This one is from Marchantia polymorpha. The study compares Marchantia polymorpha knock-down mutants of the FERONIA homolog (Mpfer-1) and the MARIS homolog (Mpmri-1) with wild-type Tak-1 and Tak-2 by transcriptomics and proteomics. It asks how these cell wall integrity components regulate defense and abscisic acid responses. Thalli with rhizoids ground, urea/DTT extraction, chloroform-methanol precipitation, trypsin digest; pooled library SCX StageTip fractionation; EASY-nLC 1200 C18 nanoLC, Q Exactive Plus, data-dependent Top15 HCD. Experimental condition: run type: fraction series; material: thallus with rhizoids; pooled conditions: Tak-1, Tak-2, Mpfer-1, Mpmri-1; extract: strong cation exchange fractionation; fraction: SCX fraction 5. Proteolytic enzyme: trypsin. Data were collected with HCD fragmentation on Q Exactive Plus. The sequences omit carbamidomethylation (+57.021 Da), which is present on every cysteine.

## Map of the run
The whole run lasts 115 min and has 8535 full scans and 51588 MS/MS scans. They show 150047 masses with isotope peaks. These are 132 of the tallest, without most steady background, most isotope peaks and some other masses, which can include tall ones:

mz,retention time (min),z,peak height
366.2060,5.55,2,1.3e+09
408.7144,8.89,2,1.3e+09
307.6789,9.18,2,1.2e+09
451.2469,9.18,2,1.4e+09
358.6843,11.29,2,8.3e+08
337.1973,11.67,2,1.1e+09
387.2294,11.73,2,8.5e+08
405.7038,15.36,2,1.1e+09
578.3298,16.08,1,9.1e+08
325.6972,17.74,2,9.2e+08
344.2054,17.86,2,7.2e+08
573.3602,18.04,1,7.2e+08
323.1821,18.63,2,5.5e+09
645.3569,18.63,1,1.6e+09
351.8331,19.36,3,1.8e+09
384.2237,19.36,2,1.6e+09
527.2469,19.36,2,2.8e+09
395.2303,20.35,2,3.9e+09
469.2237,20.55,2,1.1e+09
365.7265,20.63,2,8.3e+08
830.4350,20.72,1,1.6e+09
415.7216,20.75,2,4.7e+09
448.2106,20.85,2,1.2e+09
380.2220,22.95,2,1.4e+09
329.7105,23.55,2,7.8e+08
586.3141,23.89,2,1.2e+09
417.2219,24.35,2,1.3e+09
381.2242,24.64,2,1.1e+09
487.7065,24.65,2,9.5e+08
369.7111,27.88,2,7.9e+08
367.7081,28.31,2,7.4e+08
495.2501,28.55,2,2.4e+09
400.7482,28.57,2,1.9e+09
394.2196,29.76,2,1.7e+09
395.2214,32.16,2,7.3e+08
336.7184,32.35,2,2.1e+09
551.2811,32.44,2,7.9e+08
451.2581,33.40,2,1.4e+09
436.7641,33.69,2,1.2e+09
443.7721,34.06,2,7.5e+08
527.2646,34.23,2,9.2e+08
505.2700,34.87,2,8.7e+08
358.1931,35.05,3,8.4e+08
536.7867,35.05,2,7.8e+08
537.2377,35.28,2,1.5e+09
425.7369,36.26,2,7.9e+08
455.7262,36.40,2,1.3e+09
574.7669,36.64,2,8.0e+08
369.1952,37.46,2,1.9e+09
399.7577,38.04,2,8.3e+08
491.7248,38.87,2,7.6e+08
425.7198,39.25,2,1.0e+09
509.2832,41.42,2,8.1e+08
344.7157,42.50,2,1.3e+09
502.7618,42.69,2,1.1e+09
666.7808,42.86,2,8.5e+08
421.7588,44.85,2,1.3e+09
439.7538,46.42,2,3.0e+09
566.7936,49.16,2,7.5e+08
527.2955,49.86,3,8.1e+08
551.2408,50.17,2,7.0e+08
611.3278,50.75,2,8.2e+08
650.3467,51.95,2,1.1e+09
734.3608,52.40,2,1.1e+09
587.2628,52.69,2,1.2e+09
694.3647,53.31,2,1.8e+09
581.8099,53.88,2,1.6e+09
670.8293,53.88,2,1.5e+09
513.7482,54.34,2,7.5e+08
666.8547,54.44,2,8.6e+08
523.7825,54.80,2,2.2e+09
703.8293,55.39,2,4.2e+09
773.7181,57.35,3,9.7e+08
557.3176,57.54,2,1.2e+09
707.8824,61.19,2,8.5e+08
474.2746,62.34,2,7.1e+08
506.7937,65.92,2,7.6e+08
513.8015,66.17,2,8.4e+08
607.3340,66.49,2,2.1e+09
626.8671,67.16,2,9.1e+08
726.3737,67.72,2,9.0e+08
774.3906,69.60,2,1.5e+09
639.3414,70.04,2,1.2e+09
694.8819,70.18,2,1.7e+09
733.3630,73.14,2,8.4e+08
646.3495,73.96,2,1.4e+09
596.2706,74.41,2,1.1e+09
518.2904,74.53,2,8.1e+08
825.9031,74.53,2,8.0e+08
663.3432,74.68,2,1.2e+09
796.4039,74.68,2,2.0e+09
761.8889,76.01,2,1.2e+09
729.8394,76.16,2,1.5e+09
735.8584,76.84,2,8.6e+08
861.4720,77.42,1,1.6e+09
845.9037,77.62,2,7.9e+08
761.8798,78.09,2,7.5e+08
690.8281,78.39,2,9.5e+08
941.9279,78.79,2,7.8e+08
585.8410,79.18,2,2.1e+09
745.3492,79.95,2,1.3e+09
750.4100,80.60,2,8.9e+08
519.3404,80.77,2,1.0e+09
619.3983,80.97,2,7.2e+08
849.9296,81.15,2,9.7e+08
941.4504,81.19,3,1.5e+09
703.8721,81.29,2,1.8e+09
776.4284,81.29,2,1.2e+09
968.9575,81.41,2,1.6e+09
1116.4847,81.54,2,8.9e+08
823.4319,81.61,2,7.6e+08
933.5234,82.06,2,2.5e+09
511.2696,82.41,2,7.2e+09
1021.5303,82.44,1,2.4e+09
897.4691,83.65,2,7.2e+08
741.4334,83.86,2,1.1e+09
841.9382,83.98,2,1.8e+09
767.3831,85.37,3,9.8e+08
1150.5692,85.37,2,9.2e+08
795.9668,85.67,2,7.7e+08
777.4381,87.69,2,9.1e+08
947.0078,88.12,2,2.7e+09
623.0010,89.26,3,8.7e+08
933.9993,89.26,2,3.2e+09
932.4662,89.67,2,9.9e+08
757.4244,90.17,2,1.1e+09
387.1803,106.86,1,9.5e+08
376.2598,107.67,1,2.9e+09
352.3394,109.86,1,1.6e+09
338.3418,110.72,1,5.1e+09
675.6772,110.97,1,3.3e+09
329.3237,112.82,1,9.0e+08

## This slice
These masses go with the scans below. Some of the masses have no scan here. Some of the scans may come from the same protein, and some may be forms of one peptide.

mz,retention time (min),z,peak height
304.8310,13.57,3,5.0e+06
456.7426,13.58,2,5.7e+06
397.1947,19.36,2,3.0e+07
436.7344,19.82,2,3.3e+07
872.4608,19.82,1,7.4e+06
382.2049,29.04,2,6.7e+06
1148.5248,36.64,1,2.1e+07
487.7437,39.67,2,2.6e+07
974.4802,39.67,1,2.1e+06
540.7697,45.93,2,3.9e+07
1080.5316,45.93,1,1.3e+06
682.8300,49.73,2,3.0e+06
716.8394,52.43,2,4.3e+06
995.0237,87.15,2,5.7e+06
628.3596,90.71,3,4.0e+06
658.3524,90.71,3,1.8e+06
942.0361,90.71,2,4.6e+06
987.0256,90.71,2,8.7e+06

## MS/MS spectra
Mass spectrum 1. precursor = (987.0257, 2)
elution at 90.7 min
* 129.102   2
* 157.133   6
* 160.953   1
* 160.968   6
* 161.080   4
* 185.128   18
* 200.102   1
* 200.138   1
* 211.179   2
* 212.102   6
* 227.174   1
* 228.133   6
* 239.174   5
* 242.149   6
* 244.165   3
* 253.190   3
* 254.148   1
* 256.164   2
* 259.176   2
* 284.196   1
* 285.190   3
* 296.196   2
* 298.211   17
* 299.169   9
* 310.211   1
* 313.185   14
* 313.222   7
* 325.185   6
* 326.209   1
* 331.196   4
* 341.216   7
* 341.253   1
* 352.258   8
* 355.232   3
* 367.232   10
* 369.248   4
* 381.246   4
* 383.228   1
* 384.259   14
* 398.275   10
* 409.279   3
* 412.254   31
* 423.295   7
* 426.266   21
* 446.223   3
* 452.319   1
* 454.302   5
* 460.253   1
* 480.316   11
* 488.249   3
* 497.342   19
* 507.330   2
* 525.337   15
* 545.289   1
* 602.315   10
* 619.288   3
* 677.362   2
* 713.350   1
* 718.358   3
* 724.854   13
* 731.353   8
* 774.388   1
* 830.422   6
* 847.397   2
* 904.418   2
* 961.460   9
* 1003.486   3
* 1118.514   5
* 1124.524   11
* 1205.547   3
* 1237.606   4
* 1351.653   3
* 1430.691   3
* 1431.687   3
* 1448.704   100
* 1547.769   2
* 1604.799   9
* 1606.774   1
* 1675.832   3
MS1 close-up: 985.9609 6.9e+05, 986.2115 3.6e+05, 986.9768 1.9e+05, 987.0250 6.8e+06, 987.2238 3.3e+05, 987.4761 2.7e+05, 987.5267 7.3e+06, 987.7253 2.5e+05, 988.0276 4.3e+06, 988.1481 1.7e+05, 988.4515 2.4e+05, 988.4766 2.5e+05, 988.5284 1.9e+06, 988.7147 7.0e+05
First choice: ALLAGVPNLYMVEGVDSPK, 99%
Source protein: Pyridoxal phosphate homeostasis protein (Mp_1g12520, A0AAF6APE3)
Interpreted peaks: 244.165 y2 +PK | 331.196 y3 +S | 446.223 y4 +D | 545.289 y5 +V | 602.315 y6 +G | 731.353 y7 +E | 830.422 y8 +V | 961.460 y9 +M | 1124.524 y10 +Y | 1237.606 y11 +L | 1351.653 y12 +N | 1448.704 y13 +P | 724.854 y13^2 | 1547.769 y14 +V | 774.388 y14^2 | 1604.799 y15 +G | 1675.832 y16 +A | 185.128 b2 +AL | 298.211 b3 +L | 369.248 b4 +A | 426.266 b5 +G | 525.337 b6 +V | 129.102 y1-H2O | 313.185 y3-H2O | 713.350 y7-H2O | 1430.691 y13-H2O | 1431.687 y13-NH3 | 507.330 b6-H2O | 157.133 a2 | 341.253 a4 | 398.275 a5 | 497.342 a6 | 200.138 internal NL-CO | 212.102 internal PN | 227.174 internal LL | 228.133 internal NL | 242.149 internal LAG | 254.148 internal GVP | 325.185 internal PNL | 341.216 internal LAGV | 355.232 internal LLAG | 488.249 internal PNLY | 619.288 internal PNLYM | 718.358 internal PNLYMV

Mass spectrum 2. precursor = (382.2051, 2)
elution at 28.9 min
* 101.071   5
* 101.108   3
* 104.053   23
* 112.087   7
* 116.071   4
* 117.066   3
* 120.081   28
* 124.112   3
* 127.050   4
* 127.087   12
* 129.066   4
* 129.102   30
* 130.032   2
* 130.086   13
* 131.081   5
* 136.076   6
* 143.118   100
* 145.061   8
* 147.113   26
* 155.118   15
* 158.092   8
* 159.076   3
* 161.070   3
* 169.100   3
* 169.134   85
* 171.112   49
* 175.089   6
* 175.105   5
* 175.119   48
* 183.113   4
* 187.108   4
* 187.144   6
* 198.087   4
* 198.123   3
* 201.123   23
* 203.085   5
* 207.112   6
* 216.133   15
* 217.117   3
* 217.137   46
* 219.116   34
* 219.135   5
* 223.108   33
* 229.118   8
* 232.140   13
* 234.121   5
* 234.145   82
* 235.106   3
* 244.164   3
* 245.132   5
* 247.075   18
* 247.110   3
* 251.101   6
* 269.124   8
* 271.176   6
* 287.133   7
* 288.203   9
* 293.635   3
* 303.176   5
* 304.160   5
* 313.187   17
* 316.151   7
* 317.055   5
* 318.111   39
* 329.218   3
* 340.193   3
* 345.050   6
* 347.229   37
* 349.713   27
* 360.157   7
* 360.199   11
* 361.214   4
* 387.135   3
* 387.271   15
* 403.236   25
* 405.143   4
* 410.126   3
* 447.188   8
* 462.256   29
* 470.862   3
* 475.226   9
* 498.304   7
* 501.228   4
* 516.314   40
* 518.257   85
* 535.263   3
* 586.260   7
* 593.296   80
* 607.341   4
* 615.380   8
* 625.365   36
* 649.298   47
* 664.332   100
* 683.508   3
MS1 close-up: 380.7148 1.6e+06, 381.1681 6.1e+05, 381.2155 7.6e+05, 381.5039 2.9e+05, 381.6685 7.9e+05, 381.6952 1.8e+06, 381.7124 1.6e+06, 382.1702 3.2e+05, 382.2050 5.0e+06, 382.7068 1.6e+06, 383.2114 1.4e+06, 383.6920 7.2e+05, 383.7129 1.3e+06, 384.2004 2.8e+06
First choice: VAMDISK, 99%
Source protein: non-specific serine/threonine protein kinase (AXG93_163s1400, A0A176VD59)
Interpreted peaks: 147.113 y1 +K | 234.145 y2 +S | 347.229 y3 +I | 462.256 y4 +D | 593.296 y5 +M | 664.332 y6 +A | 171.112 b2 +VA | 129.102 y1-H2O | 130.086 y1-NH3 | 216.133 y2-H2O | 217.117 y2-NH3 | 329.218 y3-H2O | 143.118 a2 | 316.151 internal DIS | 318.111 internal AMD | 360.157 internal MDI | 447.188 internal MDIS | 101.108 immonium K | 104.053 immonium M

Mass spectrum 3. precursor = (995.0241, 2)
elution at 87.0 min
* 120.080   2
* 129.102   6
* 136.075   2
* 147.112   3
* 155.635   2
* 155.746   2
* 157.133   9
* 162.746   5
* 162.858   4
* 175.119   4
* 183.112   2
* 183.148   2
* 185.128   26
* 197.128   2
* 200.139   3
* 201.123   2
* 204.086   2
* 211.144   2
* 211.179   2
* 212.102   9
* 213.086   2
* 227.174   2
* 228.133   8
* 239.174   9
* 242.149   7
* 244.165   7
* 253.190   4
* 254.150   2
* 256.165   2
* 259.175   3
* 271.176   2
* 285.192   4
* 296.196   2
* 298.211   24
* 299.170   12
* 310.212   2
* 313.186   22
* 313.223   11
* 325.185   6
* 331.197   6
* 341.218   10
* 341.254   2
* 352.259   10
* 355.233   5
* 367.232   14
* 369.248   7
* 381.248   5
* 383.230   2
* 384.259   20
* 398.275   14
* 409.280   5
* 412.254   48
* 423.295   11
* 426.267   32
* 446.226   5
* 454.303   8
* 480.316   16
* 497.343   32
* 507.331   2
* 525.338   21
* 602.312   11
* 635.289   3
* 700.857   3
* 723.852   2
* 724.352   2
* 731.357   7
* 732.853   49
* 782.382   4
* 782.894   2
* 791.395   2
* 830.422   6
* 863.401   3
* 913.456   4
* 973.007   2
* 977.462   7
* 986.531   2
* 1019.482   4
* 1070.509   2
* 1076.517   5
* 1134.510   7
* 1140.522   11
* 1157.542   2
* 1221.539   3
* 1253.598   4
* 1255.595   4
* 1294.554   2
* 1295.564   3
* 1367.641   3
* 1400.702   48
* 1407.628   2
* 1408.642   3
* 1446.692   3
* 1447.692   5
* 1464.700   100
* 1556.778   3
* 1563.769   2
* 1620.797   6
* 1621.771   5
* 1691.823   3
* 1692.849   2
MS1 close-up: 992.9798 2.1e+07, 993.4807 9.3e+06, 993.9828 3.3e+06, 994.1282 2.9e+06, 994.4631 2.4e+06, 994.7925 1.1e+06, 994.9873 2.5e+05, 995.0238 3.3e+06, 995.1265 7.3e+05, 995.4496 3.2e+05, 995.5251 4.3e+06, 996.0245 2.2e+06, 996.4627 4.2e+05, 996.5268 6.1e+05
Relative to scan 1, the neutral mass is about 16.00 Da heavier. Recurring here: scan 1's b5, b6, y2, y3, y4, y6, y7 and y8. Moved by the same mass: scan 1's y9 to 977.462, y10 to 1140.522, y11 to 1253.598, y12 to 1367.641, y13 to 1464.700.
First choice: ALLAGVPNLYM(ox)VEGVDSPK, 99%
Source protein: Pyridoxal phosphate homeostasis protein (Mp_1g12520, A0AAF6APE3)
Interpreted peaks: 147.112 y1 +K | 244.165 y2 +P | 331.197 y3 +S | 446.226 y4 +D | 602.312 y6 +GV | 731.357 y7 +E | 830.422 y8 +V | 977.462 y9 +M(ox) | 1140.522 y10 +Y | 1253.598 y11 +L | 1367.641 y12 +N | 1464.700 y13 +P | 732.853 y13^2 | 1563.769 y14 +V | 782.382 y14^2 | 1620.797 y15 +G | 1691.823 y16 +A | 185.128 b2 +AL | 298.211 b3 +L | 369.248 b4 +A | 426.267 b5 +G | 525.338 b6 +V | 129.102 y1-H2O | 313.186 y3-H2O | 913.456 y9-CH4SO | 1076.517 y10-CH4SO | 1400.702 y13-CH4SO | 1446.692 y13-H2O | 700.857 y13-CH4SO^2 | 723.852 y13-H2O^2 | 507.331 b6-H2O | 157.133 a2 | 341.254 a4 | 398.275 a5 | 497.343 a6 | 197.128 internal VP | 200.139 internal NL-CO | 212.102 internal PN | 227.174 internal LL | 228.133 internal NL | 242.149 internal LAG | 254.150 internal GVP | 325.185 internal PNL | 341.218 internal LAGV | 355.233 internal LLAG | 136.075 immonium Y | 724.352 y13-H2O^2 13C | 1447.692 y13-H2O 13C

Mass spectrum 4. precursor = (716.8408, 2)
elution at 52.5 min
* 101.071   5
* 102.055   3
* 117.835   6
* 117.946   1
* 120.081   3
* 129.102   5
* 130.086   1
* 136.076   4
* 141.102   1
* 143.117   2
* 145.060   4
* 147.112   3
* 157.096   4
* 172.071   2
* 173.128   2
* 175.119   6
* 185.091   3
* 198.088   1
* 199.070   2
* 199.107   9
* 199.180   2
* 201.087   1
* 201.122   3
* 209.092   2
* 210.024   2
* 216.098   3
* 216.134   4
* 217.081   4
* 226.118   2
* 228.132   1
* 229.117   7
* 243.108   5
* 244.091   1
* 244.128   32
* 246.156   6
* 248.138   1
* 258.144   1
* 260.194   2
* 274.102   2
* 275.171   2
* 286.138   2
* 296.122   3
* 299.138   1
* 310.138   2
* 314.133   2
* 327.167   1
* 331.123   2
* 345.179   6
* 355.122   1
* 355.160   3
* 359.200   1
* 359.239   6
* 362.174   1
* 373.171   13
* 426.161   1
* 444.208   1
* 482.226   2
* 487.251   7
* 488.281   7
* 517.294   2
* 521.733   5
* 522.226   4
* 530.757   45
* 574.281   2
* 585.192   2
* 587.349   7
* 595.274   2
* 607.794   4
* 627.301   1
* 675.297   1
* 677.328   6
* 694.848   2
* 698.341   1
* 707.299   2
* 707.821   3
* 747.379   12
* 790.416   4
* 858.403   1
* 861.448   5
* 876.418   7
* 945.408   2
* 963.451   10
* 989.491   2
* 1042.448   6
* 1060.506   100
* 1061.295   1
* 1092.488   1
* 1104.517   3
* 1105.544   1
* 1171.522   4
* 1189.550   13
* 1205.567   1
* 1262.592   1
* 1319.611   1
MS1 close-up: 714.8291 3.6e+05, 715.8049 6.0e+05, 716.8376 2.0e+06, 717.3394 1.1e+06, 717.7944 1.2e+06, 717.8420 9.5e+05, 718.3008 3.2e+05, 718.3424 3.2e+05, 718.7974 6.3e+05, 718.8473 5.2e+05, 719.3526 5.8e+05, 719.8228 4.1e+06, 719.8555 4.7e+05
First choice: SGVEPSECVELAR, 99%
Source protein: Pyridoxal phosphate homeostasis protein (Mp_1g12520, A0AAF6APE3)
Interpreted peaks: 175.119 y1 +R | 246.156 y2 +A | 359.239 y3 +L | 488.281 y4 +E | 587.349 y5 +V | 747.379 y6 +C | 876.418 y7 +E | 963.451 y8 +S | 482.226 y8^2 | 1060.506 y9 +P | 530.757 y9^2 | 1189.550 y10 +E | 595.274 y10^2 | 145.060 b2 +SG | 244.128 b3 +V | 373.171 b4 +E | 858.403 y7-H2O | 226.118 b3-H2O | 355.160 b4-H2O | 216.134 a3 | 345.179 a4 | 129.102 internal GV-CO | 157.096 internal GV | 185.091 internal PS | 199.070 internal SE-H2O | 201.122 internal VE-CO | 217.081 internal SE | 229.117 internal VE | 286.138 internal GVE | 296.122 internal EPS-H2O | 314.133 internal EPS | 102.055 immonium E

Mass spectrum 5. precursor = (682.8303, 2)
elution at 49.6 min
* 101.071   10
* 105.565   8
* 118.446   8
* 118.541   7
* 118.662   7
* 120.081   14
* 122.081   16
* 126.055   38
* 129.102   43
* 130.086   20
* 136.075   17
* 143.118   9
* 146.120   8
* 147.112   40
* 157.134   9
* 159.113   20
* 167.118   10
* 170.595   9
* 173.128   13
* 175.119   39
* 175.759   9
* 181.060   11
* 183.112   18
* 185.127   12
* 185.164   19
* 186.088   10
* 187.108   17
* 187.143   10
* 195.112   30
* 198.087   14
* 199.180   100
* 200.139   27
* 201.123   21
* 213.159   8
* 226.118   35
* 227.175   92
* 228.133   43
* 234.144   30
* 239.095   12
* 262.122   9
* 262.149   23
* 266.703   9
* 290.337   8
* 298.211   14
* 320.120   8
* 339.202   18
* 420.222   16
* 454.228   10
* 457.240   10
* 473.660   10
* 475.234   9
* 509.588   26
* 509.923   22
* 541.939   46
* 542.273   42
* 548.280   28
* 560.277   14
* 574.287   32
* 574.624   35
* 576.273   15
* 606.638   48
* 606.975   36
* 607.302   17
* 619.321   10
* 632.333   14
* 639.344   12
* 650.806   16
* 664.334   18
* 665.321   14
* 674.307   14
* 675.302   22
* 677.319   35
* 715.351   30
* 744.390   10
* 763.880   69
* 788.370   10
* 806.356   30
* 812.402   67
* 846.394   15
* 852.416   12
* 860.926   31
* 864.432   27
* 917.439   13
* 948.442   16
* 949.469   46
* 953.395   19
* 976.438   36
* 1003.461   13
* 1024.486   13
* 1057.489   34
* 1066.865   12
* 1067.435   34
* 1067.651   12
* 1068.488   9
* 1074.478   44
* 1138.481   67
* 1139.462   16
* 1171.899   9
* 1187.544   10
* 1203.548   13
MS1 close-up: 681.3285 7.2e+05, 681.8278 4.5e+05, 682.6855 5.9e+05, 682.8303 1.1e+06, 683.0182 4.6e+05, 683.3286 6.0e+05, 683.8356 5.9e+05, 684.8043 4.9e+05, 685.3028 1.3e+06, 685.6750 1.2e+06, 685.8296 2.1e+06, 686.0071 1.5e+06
First choice: ILANM(ox)EEGAWSK, 99%
Source protein: non-specific serine/threonine protein kinase (AXG93_163s1400, A0A176VD59)
Interpreted peaks: 147.112 y1 +K | 234.144 y2 +S | 420.222 y3 +W | 548.280 y5 +GA | 677.319 y6 +E | 806.356 y7 +E | 953.395 y8 +M(ox) | 1067.435 y9 +N | 1138.481 y10 +A | 227.175 b2 +IL | 298.211 b3 +A | 129.102 y1-H2O | 130.086 y1-NH3 | 1074.478 y10-CH4SO | 199.180 a2 | 674.307 precursor-NH3^2

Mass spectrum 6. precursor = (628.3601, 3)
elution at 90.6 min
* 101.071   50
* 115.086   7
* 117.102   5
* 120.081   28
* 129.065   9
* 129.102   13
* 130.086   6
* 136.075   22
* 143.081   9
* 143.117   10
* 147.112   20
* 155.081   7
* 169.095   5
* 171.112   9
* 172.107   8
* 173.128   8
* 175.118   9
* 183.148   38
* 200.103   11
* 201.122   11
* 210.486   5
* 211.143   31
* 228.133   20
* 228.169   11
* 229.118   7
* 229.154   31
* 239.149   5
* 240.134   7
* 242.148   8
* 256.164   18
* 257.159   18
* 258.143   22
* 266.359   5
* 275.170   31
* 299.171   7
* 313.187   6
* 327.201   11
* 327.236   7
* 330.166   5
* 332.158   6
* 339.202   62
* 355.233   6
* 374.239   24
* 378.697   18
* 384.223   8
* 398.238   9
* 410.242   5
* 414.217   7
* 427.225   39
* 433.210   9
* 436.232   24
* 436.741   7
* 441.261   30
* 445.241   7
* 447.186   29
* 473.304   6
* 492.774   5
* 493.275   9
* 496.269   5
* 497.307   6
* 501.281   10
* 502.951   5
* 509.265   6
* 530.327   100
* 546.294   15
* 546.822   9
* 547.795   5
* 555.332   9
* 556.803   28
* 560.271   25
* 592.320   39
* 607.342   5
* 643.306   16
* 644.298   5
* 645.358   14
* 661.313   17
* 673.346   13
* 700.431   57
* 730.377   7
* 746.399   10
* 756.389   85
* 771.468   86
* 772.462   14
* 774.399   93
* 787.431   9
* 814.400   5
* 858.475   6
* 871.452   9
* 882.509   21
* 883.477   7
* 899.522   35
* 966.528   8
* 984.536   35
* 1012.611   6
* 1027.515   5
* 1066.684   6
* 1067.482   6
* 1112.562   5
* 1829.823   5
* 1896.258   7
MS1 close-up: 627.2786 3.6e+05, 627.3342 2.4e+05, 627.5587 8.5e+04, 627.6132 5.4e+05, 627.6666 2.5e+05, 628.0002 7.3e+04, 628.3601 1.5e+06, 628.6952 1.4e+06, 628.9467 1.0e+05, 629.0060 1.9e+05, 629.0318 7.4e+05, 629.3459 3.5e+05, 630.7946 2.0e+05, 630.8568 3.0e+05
First choice: LPYADLTPLQAAVGVVQK, 98%
Source protein: non-specific serine/threonine protein kinase (AXG93_163s1400, A0A176VD59)
Interpreted peaks: 147.112 y1 +K | 275.170 y2 +Q | 374.239 y3 +V | 473.304 y4 +V | 530.327 y5 +G | 700.431 y7 +AV | 771.468 y8 +A | 899.522 y9 +Q | 1012.611 y10 +L | 555.332 y11^2 +P | 211.143 b2 +LP | 445.241 b4 +YA | 560.271 b5 +D | 673.346 b6 +L | 774.399 b7 +T | 871.452 b8 +P | 984.536 b9 +L | 129.102 y1-H2O | 130.086 y1-NH3 | 257.159 y2-H2O | 258.143 y2-NH3 | 882.509 y9-NH3 | 546.822 y11-NH3^2 | 756.389 b7-H2O | 966.528 b9-H2O | 183.148 a2 | 645.358 a6 | 746.399 a7 | 115.086 internal AA-CO | 143.081 internal AA | 172.107 internal QA-CO | 200.103 internal QA | 201.122 internal DL-CO | 228.133 internal VQ | 229.118 internal DL | 256.164 internal VGV | 299.171 internal AAVG | 327.201 internal VVQ | 330.166 internal DLT | 332.158 internal PYA | 339.202 internal PLQ | 355.233 internal VGVV | 384.223 internal LQAA | 447.186 internal PYAD | 661.313 internal PYADLT | 101.071 immonium Q | 136.075 immonium Y
Likely co-fragmented peptide: VAAAIADSDIVAAAVLSGNR [z=3] - 171.112 b2 | 175.118 y1 | 242.148 b3 | 313.187 b4 | 433.210 y4 | 497.307 b6 | 546.294 y5 | 858.475 y9

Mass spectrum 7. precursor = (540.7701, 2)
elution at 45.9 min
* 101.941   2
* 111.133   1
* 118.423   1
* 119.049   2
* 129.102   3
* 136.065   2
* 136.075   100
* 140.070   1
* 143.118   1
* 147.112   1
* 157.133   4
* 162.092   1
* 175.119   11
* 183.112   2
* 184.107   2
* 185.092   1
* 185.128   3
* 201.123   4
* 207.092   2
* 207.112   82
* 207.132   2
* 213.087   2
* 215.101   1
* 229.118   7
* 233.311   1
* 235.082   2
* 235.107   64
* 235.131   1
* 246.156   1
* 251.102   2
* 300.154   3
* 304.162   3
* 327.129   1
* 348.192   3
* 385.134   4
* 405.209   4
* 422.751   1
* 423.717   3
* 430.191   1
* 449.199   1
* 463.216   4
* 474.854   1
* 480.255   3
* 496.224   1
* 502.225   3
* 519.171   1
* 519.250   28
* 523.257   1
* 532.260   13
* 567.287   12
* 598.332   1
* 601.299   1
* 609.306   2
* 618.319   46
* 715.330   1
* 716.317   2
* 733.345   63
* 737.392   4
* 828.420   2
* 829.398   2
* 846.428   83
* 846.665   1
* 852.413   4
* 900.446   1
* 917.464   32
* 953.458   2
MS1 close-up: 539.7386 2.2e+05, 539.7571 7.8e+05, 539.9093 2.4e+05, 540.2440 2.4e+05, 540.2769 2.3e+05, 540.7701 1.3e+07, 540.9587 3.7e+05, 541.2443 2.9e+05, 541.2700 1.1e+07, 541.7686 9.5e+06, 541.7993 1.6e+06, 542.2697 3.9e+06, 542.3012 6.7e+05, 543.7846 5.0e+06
First choice: YALDVNTER, 99%
Source protein: non-specific serine/threonine protein kinase (AXG93_163s1400, A0A176VD59)
Interpreted peaks: 175.119 y1 +R | 304.162 y2 +E | 405.209 y3 +T | 519.250 y4 +N | 618.319 y5 +V | 733.345 y6 +D | 846.428 y7 +L | 423.717 y7^2 | 917.464 y8 +A | 235.107 b2 +YA | 348.192 b3 +L | 463.216 b4 +D | 502.225 y4-NH3 | 601.299 y5-NH3 | 715.330 y6-H2O | 716.317 y6-NH3 | 828.420 y7-H2O | 829.398 y7-NH3 | 900.446 y8-NH3 | 207.112 a2 | 532.260 precursor-NH3^2 | 157.133 internal AL-CO | 185.128 internal AL | 201.123 internal LD-CO | 215.101 internal DV | 229.118 internal LD | 300.154 internal ALD | 430.191 internal DVNT | 136.075 immonium Y
Likely co-fragmented peptide: QTDGLSGFTR [z=2] - 480.255 y4 | 567.287 y5 | 737.392 y7 | 852.413 y8

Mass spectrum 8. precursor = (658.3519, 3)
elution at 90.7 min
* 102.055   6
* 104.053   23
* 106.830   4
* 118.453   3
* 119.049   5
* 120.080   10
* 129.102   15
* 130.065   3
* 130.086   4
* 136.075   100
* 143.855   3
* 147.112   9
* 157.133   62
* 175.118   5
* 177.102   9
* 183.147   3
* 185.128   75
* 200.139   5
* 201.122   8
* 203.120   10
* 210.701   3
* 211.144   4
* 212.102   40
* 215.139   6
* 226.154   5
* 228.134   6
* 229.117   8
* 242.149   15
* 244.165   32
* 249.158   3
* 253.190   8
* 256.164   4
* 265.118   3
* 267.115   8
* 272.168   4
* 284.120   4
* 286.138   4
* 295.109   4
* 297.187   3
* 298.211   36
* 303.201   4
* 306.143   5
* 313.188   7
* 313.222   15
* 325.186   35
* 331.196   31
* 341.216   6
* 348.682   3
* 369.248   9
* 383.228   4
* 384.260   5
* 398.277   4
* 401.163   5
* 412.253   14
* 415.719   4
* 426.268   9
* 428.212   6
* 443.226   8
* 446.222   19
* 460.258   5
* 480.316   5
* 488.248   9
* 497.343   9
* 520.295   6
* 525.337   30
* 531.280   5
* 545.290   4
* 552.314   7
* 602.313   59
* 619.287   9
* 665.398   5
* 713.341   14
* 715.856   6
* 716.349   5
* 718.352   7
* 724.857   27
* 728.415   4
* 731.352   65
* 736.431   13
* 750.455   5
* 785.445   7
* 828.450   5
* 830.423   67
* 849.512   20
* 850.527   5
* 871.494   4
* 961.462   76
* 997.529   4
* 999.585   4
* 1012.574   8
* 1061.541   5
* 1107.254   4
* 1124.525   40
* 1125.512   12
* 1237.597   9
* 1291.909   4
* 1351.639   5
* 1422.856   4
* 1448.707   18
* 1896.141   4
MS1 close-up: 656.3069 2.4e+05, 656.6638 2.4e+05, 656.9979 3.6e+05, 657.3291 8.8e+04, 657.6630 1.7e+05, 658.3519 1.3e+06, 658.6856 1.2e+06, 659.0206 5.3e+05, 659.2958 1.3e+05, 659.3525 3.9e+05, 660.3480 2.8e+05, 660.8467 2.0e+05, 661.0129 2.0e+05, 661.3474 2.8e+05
The same neutral mass as scan 1, at another charge and at about the same time. Recurring here: that scan's y7, y8, y9, y10, y11, y12, y13 and y13^2.
First choice: ALLAGVPNLYMVEGVDSPK, 99%
Source protein: Pyridoxal phosphate homeostasis protein (Mp_1g12520, A0AAF6APE3)
Interpreted peaks: 147.112 y1 +K | 244.165 y2 +P | 331.196 y3 +S | 446.222 y4 +D | 545.290 y5 +V | 602.313 y6 +G | 731.352 y7 +E | 830.423 y8 +V | 415.719 y8^2 | 961.462 y9 +M | 1124.525 y10 +Y | 1237.597 y11 +L | 1351.639 y12 +N | 1448.707 y13 +P | 724.857 y13^2 | 185.128 b2 +AL | 298.211 b3 +L | 369.248 b4 +A | 426.268 b5 +G | 525.337 b6 +V | 736.431 b8 +PN | 849.512 b9 +L | 1012.574 b10 +Y | 129.102 y1-H2O | 130.086 y1-NH3 | 226.154 y2-H2O | 313.188 y3-H2O | 428.212 y4-H2O | 713.341 y7-H2O | 715.856 y13-H2O^2 | 157.133 a2 | 398.277 a5 | 497.343 a6 | 200.139 internal NL-CO | 201.122 internal VE-CO | 212.102 internal PN | 228.134 internal NL | 229.117 internal VE | 242.149 internal LAG | 267.115 internal YM-CO | 286.138 internal VEG | 295.109 internal YM | 325.186 internal PNL | 341.216 internal LAGV | 401.163 internal EGVD | 488.248 internal PNLY | 619.287 internal PNLYM | 718.352 internal PNLYMV | 102.055 immonium E | 104.053 immonium M | 136.075 immonium Y

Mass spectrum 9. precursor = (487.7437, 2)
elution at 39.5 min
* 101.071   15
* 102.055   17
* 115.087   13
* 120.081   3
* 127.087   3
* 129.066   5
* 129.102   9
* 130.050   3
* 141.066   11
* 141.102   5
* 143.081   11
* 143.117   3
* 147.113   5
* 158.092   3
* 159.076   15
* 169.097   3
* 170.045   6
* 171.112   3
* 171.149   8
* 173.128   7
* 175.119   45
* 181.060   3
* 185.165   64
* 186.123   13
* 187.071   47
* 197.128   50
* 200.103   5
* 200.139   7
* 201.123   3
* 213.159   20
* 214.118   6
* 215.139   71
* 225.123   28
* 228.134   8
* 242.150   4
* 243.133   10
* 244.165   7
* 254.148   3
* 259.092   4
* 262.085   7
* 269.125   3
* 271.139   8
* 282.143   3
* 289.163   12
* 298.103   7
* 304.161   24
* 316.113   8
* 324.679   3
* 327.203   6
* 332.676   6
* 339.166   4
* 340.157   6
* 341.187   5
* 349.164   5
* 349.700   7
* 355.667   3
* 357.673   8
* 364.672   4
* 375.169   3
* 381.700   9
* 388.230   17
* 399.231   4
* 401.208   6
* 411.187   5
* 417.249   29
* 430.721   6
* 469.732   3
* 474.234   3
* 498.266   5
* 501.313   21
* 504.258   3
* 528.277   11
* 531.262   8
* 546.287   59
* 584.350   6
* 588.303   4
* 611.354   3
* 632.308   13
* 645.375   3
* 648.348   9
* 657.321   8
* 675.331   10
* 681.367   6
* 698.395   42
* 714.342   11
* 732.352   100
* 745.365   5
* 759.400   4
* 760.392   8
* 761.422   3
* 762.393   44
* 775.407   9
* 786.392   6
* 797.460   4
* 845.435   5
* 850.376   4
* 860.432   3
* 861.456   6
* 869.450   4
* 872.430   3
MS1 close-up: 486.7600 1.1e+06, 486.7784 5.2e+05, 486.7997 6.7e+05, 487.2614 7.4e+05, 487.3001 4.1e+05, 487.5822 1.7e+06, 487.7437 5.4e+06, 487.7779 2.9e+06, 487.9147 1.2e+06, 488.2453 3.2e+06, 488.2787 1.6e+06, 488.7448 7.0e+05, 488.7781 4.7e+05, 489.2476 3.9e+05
First choice: ELGEELER, 99%
Source protein: non-specific serine/threonine protein kinase (AXG93_163s1400, A0A176VD59)
Interpreted peaks: 175.119 y1 +R | 304.161 y2 +E | 417.249 y3 +L | 546.287 y4 +E | 675.331 y5 +E | 732.352 y6 +G | 845.435 y7 +L | 243.133 b2 +EL | 158.092 y1-NH3 | 399.231 y3-H2O | 528.277 y4-H2O | 657.321 y5-H2O | 714.342 y6-H2O | 357.673 y6-H2O^2 | 225.123 b2-H2O | 282.143 b3-H2O | 411.187 b4-H2O | 102.055 a1 | 215.139 a2 | 298.103 internal GEE-H2O | 316.113 internal GEE

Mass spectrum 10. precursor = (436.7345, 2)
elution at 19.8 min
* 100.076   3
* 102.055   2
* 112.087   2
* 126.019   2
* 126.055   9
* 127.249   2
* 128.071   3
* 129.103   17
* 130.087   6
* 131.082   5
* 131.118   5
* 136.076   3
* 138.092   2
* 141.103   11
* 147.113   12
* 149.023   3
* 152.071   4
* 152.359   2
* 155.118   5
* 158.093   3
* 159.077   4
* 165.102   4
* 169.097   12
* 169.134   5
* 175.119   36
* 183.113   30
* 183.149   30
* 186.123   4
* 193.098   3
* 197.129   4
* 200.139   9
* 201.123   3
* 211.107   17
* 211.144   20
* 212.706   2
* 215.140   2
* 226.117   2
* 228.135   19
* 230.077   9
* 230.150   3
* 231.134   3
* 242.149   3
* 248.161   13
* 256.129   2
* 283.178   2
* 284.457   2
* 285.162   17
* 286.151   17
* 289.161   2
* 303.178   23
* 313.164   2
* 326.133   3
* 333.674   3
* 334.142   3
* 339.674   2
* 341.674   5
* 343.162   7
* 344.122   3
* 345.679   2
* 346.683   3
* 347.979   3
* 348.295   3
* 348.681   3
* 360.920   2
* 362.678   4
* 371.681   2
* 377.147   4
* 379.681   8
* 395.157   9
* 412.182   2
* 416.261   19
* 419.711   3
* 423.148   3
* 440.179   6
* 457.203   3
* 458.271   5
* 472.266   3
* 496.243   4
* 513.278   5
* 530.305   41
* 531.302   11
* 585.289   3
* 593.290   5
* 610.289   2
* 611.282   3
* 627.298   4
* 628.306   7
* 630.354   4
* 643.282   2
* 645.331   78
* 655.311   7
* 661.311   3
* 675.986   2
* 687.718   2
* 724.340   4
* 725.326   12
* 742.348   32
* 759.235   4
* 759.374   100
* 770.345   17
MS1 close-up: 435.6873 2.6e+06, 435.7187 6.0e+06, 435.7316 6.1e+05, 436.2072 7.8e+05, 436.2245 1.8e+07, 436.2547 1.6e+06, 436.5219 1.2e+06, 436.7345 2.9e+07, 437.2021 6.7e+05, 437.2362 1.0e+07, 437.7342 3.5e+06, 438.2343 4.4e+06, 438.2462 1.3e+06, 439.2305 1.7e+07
First choice: LNDNLQR, 99%
Source protein: non-specific serine/threonine protein kinase (AXG93_163s1400, A0A176VD59)
Interpreted peaks: 175.119 y1 +R | 303.178 y2 +Q | 416.261 y3 +L | 530.305 y4 +N | 645.331 y5 +D | 759.374 y6 +N | 228.135 b2 +LN | 343.162 b3 +D | 457.203 b4 +N | 158.093 y1-NH3 | 286.151 y2-NH3 | 513.278 y4-NH3 | 628.306 y5-NH3 | 742.348 y6-NH3 | 371.681 y6-NH3^2 | 211.107 b2-NH3 | 326.133 b3-NH3 | 440.179 b4-NH3 | 200.139 a2 | 230.077 internal ND | 242.149 internal LQ | 344.122 internal NDN | 112.087 immonium R-NH3

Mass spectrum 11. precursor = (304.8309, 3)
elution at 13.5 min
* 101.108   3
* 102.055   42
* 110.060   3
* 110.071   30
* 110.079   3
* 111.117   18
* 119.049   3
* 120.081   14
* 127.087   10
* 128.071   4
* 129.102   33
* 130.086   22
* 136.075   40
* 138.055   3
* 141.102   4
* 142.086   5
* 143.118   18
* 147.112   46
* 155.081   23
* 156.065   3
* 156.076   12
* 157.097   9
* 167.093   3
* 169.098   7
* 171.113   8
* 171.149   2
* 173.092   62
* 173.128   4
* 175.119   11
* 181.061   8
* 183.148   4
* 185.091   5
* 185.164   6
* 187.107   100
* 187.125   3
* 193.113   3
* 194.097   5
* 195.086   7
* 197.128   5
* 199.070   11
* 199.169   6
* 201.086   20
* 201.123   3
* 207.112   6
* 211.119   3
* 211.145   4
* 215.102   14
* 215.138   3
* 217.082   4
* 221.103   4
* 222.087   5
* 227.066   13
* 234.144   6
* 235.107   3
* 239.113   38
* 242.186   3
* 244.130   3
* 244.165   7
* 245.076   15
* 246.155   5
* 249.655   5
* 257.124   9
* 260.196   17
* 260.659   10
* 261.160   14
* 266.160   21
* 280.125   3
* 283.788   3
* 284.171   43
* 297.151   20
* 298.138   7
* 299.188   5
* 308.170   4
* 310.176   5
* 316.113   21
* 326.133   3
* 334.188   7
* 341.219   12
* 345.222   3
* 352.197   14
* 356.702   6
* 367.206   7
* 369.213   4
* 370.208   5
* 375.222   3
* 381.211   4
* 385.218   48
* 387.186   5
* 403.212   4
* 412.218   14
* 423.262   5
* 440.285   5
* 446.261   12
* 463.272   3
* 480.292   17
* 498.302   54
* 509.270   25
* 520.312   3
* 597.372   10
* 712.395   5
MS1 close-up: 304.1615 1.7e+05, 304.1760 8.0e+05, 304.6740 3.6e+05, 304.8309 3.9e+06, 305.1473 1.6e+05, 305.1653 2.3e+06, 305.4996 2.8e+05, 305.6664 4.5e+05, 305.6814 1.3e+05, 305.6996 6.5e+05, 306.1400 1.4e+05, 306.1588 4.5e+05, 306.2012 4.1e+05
First choice: AEDVLTHK, 99%
Source protein: non-specific serine/threonine protein kinase (AXG93_163s1400, A0A176VD59)
Interpreted peaks: 147.112 y1 +K | 284.171 y2 +H | 385.218 y3 +T | 193.113 y3^2 | 498.302 y4 +L | 249.655 y4^2 | 597.372 y5 +V | 299.188 y5^2 | 712.395 y6 +D | 356.702 y6^2 | 201.086 b2 +AE | 316.113 b3 +D | 129.102 y1-H2O | 130.086 y1-NH3 | 266.160 y2-H2O | 367.206 y3-H2O | 480.292 y4-H2O | 412.218 y7-H2O^2 | 173.092 a2 | 334.188 internal LTH-H2O | 352.197 internal LTH | 101.108 immonium K | 102.055 immonium E | 110.071 immonium H

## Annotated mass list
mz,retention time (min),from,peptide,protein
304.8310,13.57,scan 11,AEDVLTHK,non-specific serine/threonine protein kinase (A0A176VD59)
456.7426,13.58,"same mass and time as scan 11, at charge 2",AEDVLTHK,non-specific serine/threonine protein kinase (A0A176VD59)
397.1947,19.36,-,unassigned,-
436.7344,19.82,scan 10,LNDNLQR,non-specific serine/threonine protein kinase (A0A176VD59)
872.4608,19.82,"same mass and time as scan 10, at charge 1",LNDNLQR,non-specific serine/threonine protein kinase (A0A176VD59)
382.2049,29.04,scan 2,VAMDISK,non-specific serine/threonine protein kinase (A0A176VD59)
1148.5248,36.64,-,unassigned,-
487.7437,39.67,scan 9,ELGEELER,non-specific serine/threonine protein kinase (A0A176VD59)
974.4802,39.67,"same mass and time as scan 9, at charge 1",ELGEELER,non-specific serine/threonine protein kinase (A0A176VD59)
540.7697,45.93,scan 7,YALDVNTER,non-specific serine/threonine protein kinase (A0A176VD59)
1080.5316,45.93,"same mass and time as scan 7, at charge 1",YALDVNTER,non-specific serine/threonine protein kinase (A0A176VD59)
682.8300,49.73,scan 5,ILANM(ox)EEGAWSK,non-specific serine/threonine protein kinase (A0A176VD59)
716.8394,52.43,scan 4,SGVEPSECVELAR,Pyridoxal phosphate homeostasis protein (A0AAF6APE3)
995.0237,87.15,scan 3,ALLAGVPNLYM(ox)VEGVDSPK,Pyridoxal phosphate homeostasis protein (A0AAF6APE3)
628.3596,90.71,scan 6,LPYADLTPLQAAVGVVQK,non-specific serine/threonine protein kinase (A0A176VD59)
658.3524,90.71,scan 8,ALLAGVPNLYMVEGVDSPK,Pyridoxal phosphate homeostasis protein (A0AAF6APE3)
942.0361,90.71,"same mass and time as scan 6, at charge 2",LPYADLTPLQAAVGVVQK,non-specific serine/threonine protein kinase (A0A176VD59)
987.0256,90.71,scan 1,ALLAGVPNLYMVEGVDSPK,Pyridoxal phosphate homeostasis protein (A0AAF6APE3)

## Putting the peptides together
- Scans 1, 3, 4 and 8: 2 peptides of Pyridoxal phosphate homeostasis protein (Mp_1g12520, A0AAF6APE3). These scans cover residues 117-135 and 167-179 of its 266 residues.
- Scans 2, 5, 6, 7, 9, 10 and 11: 7 peptides of non-specific serine/threonine protein kinase (AXG93_163s1400, A0A176VD59). These scans cover residues 69-85, 256-275, 351-357, 418-424 and 510-527 of its 600 residues.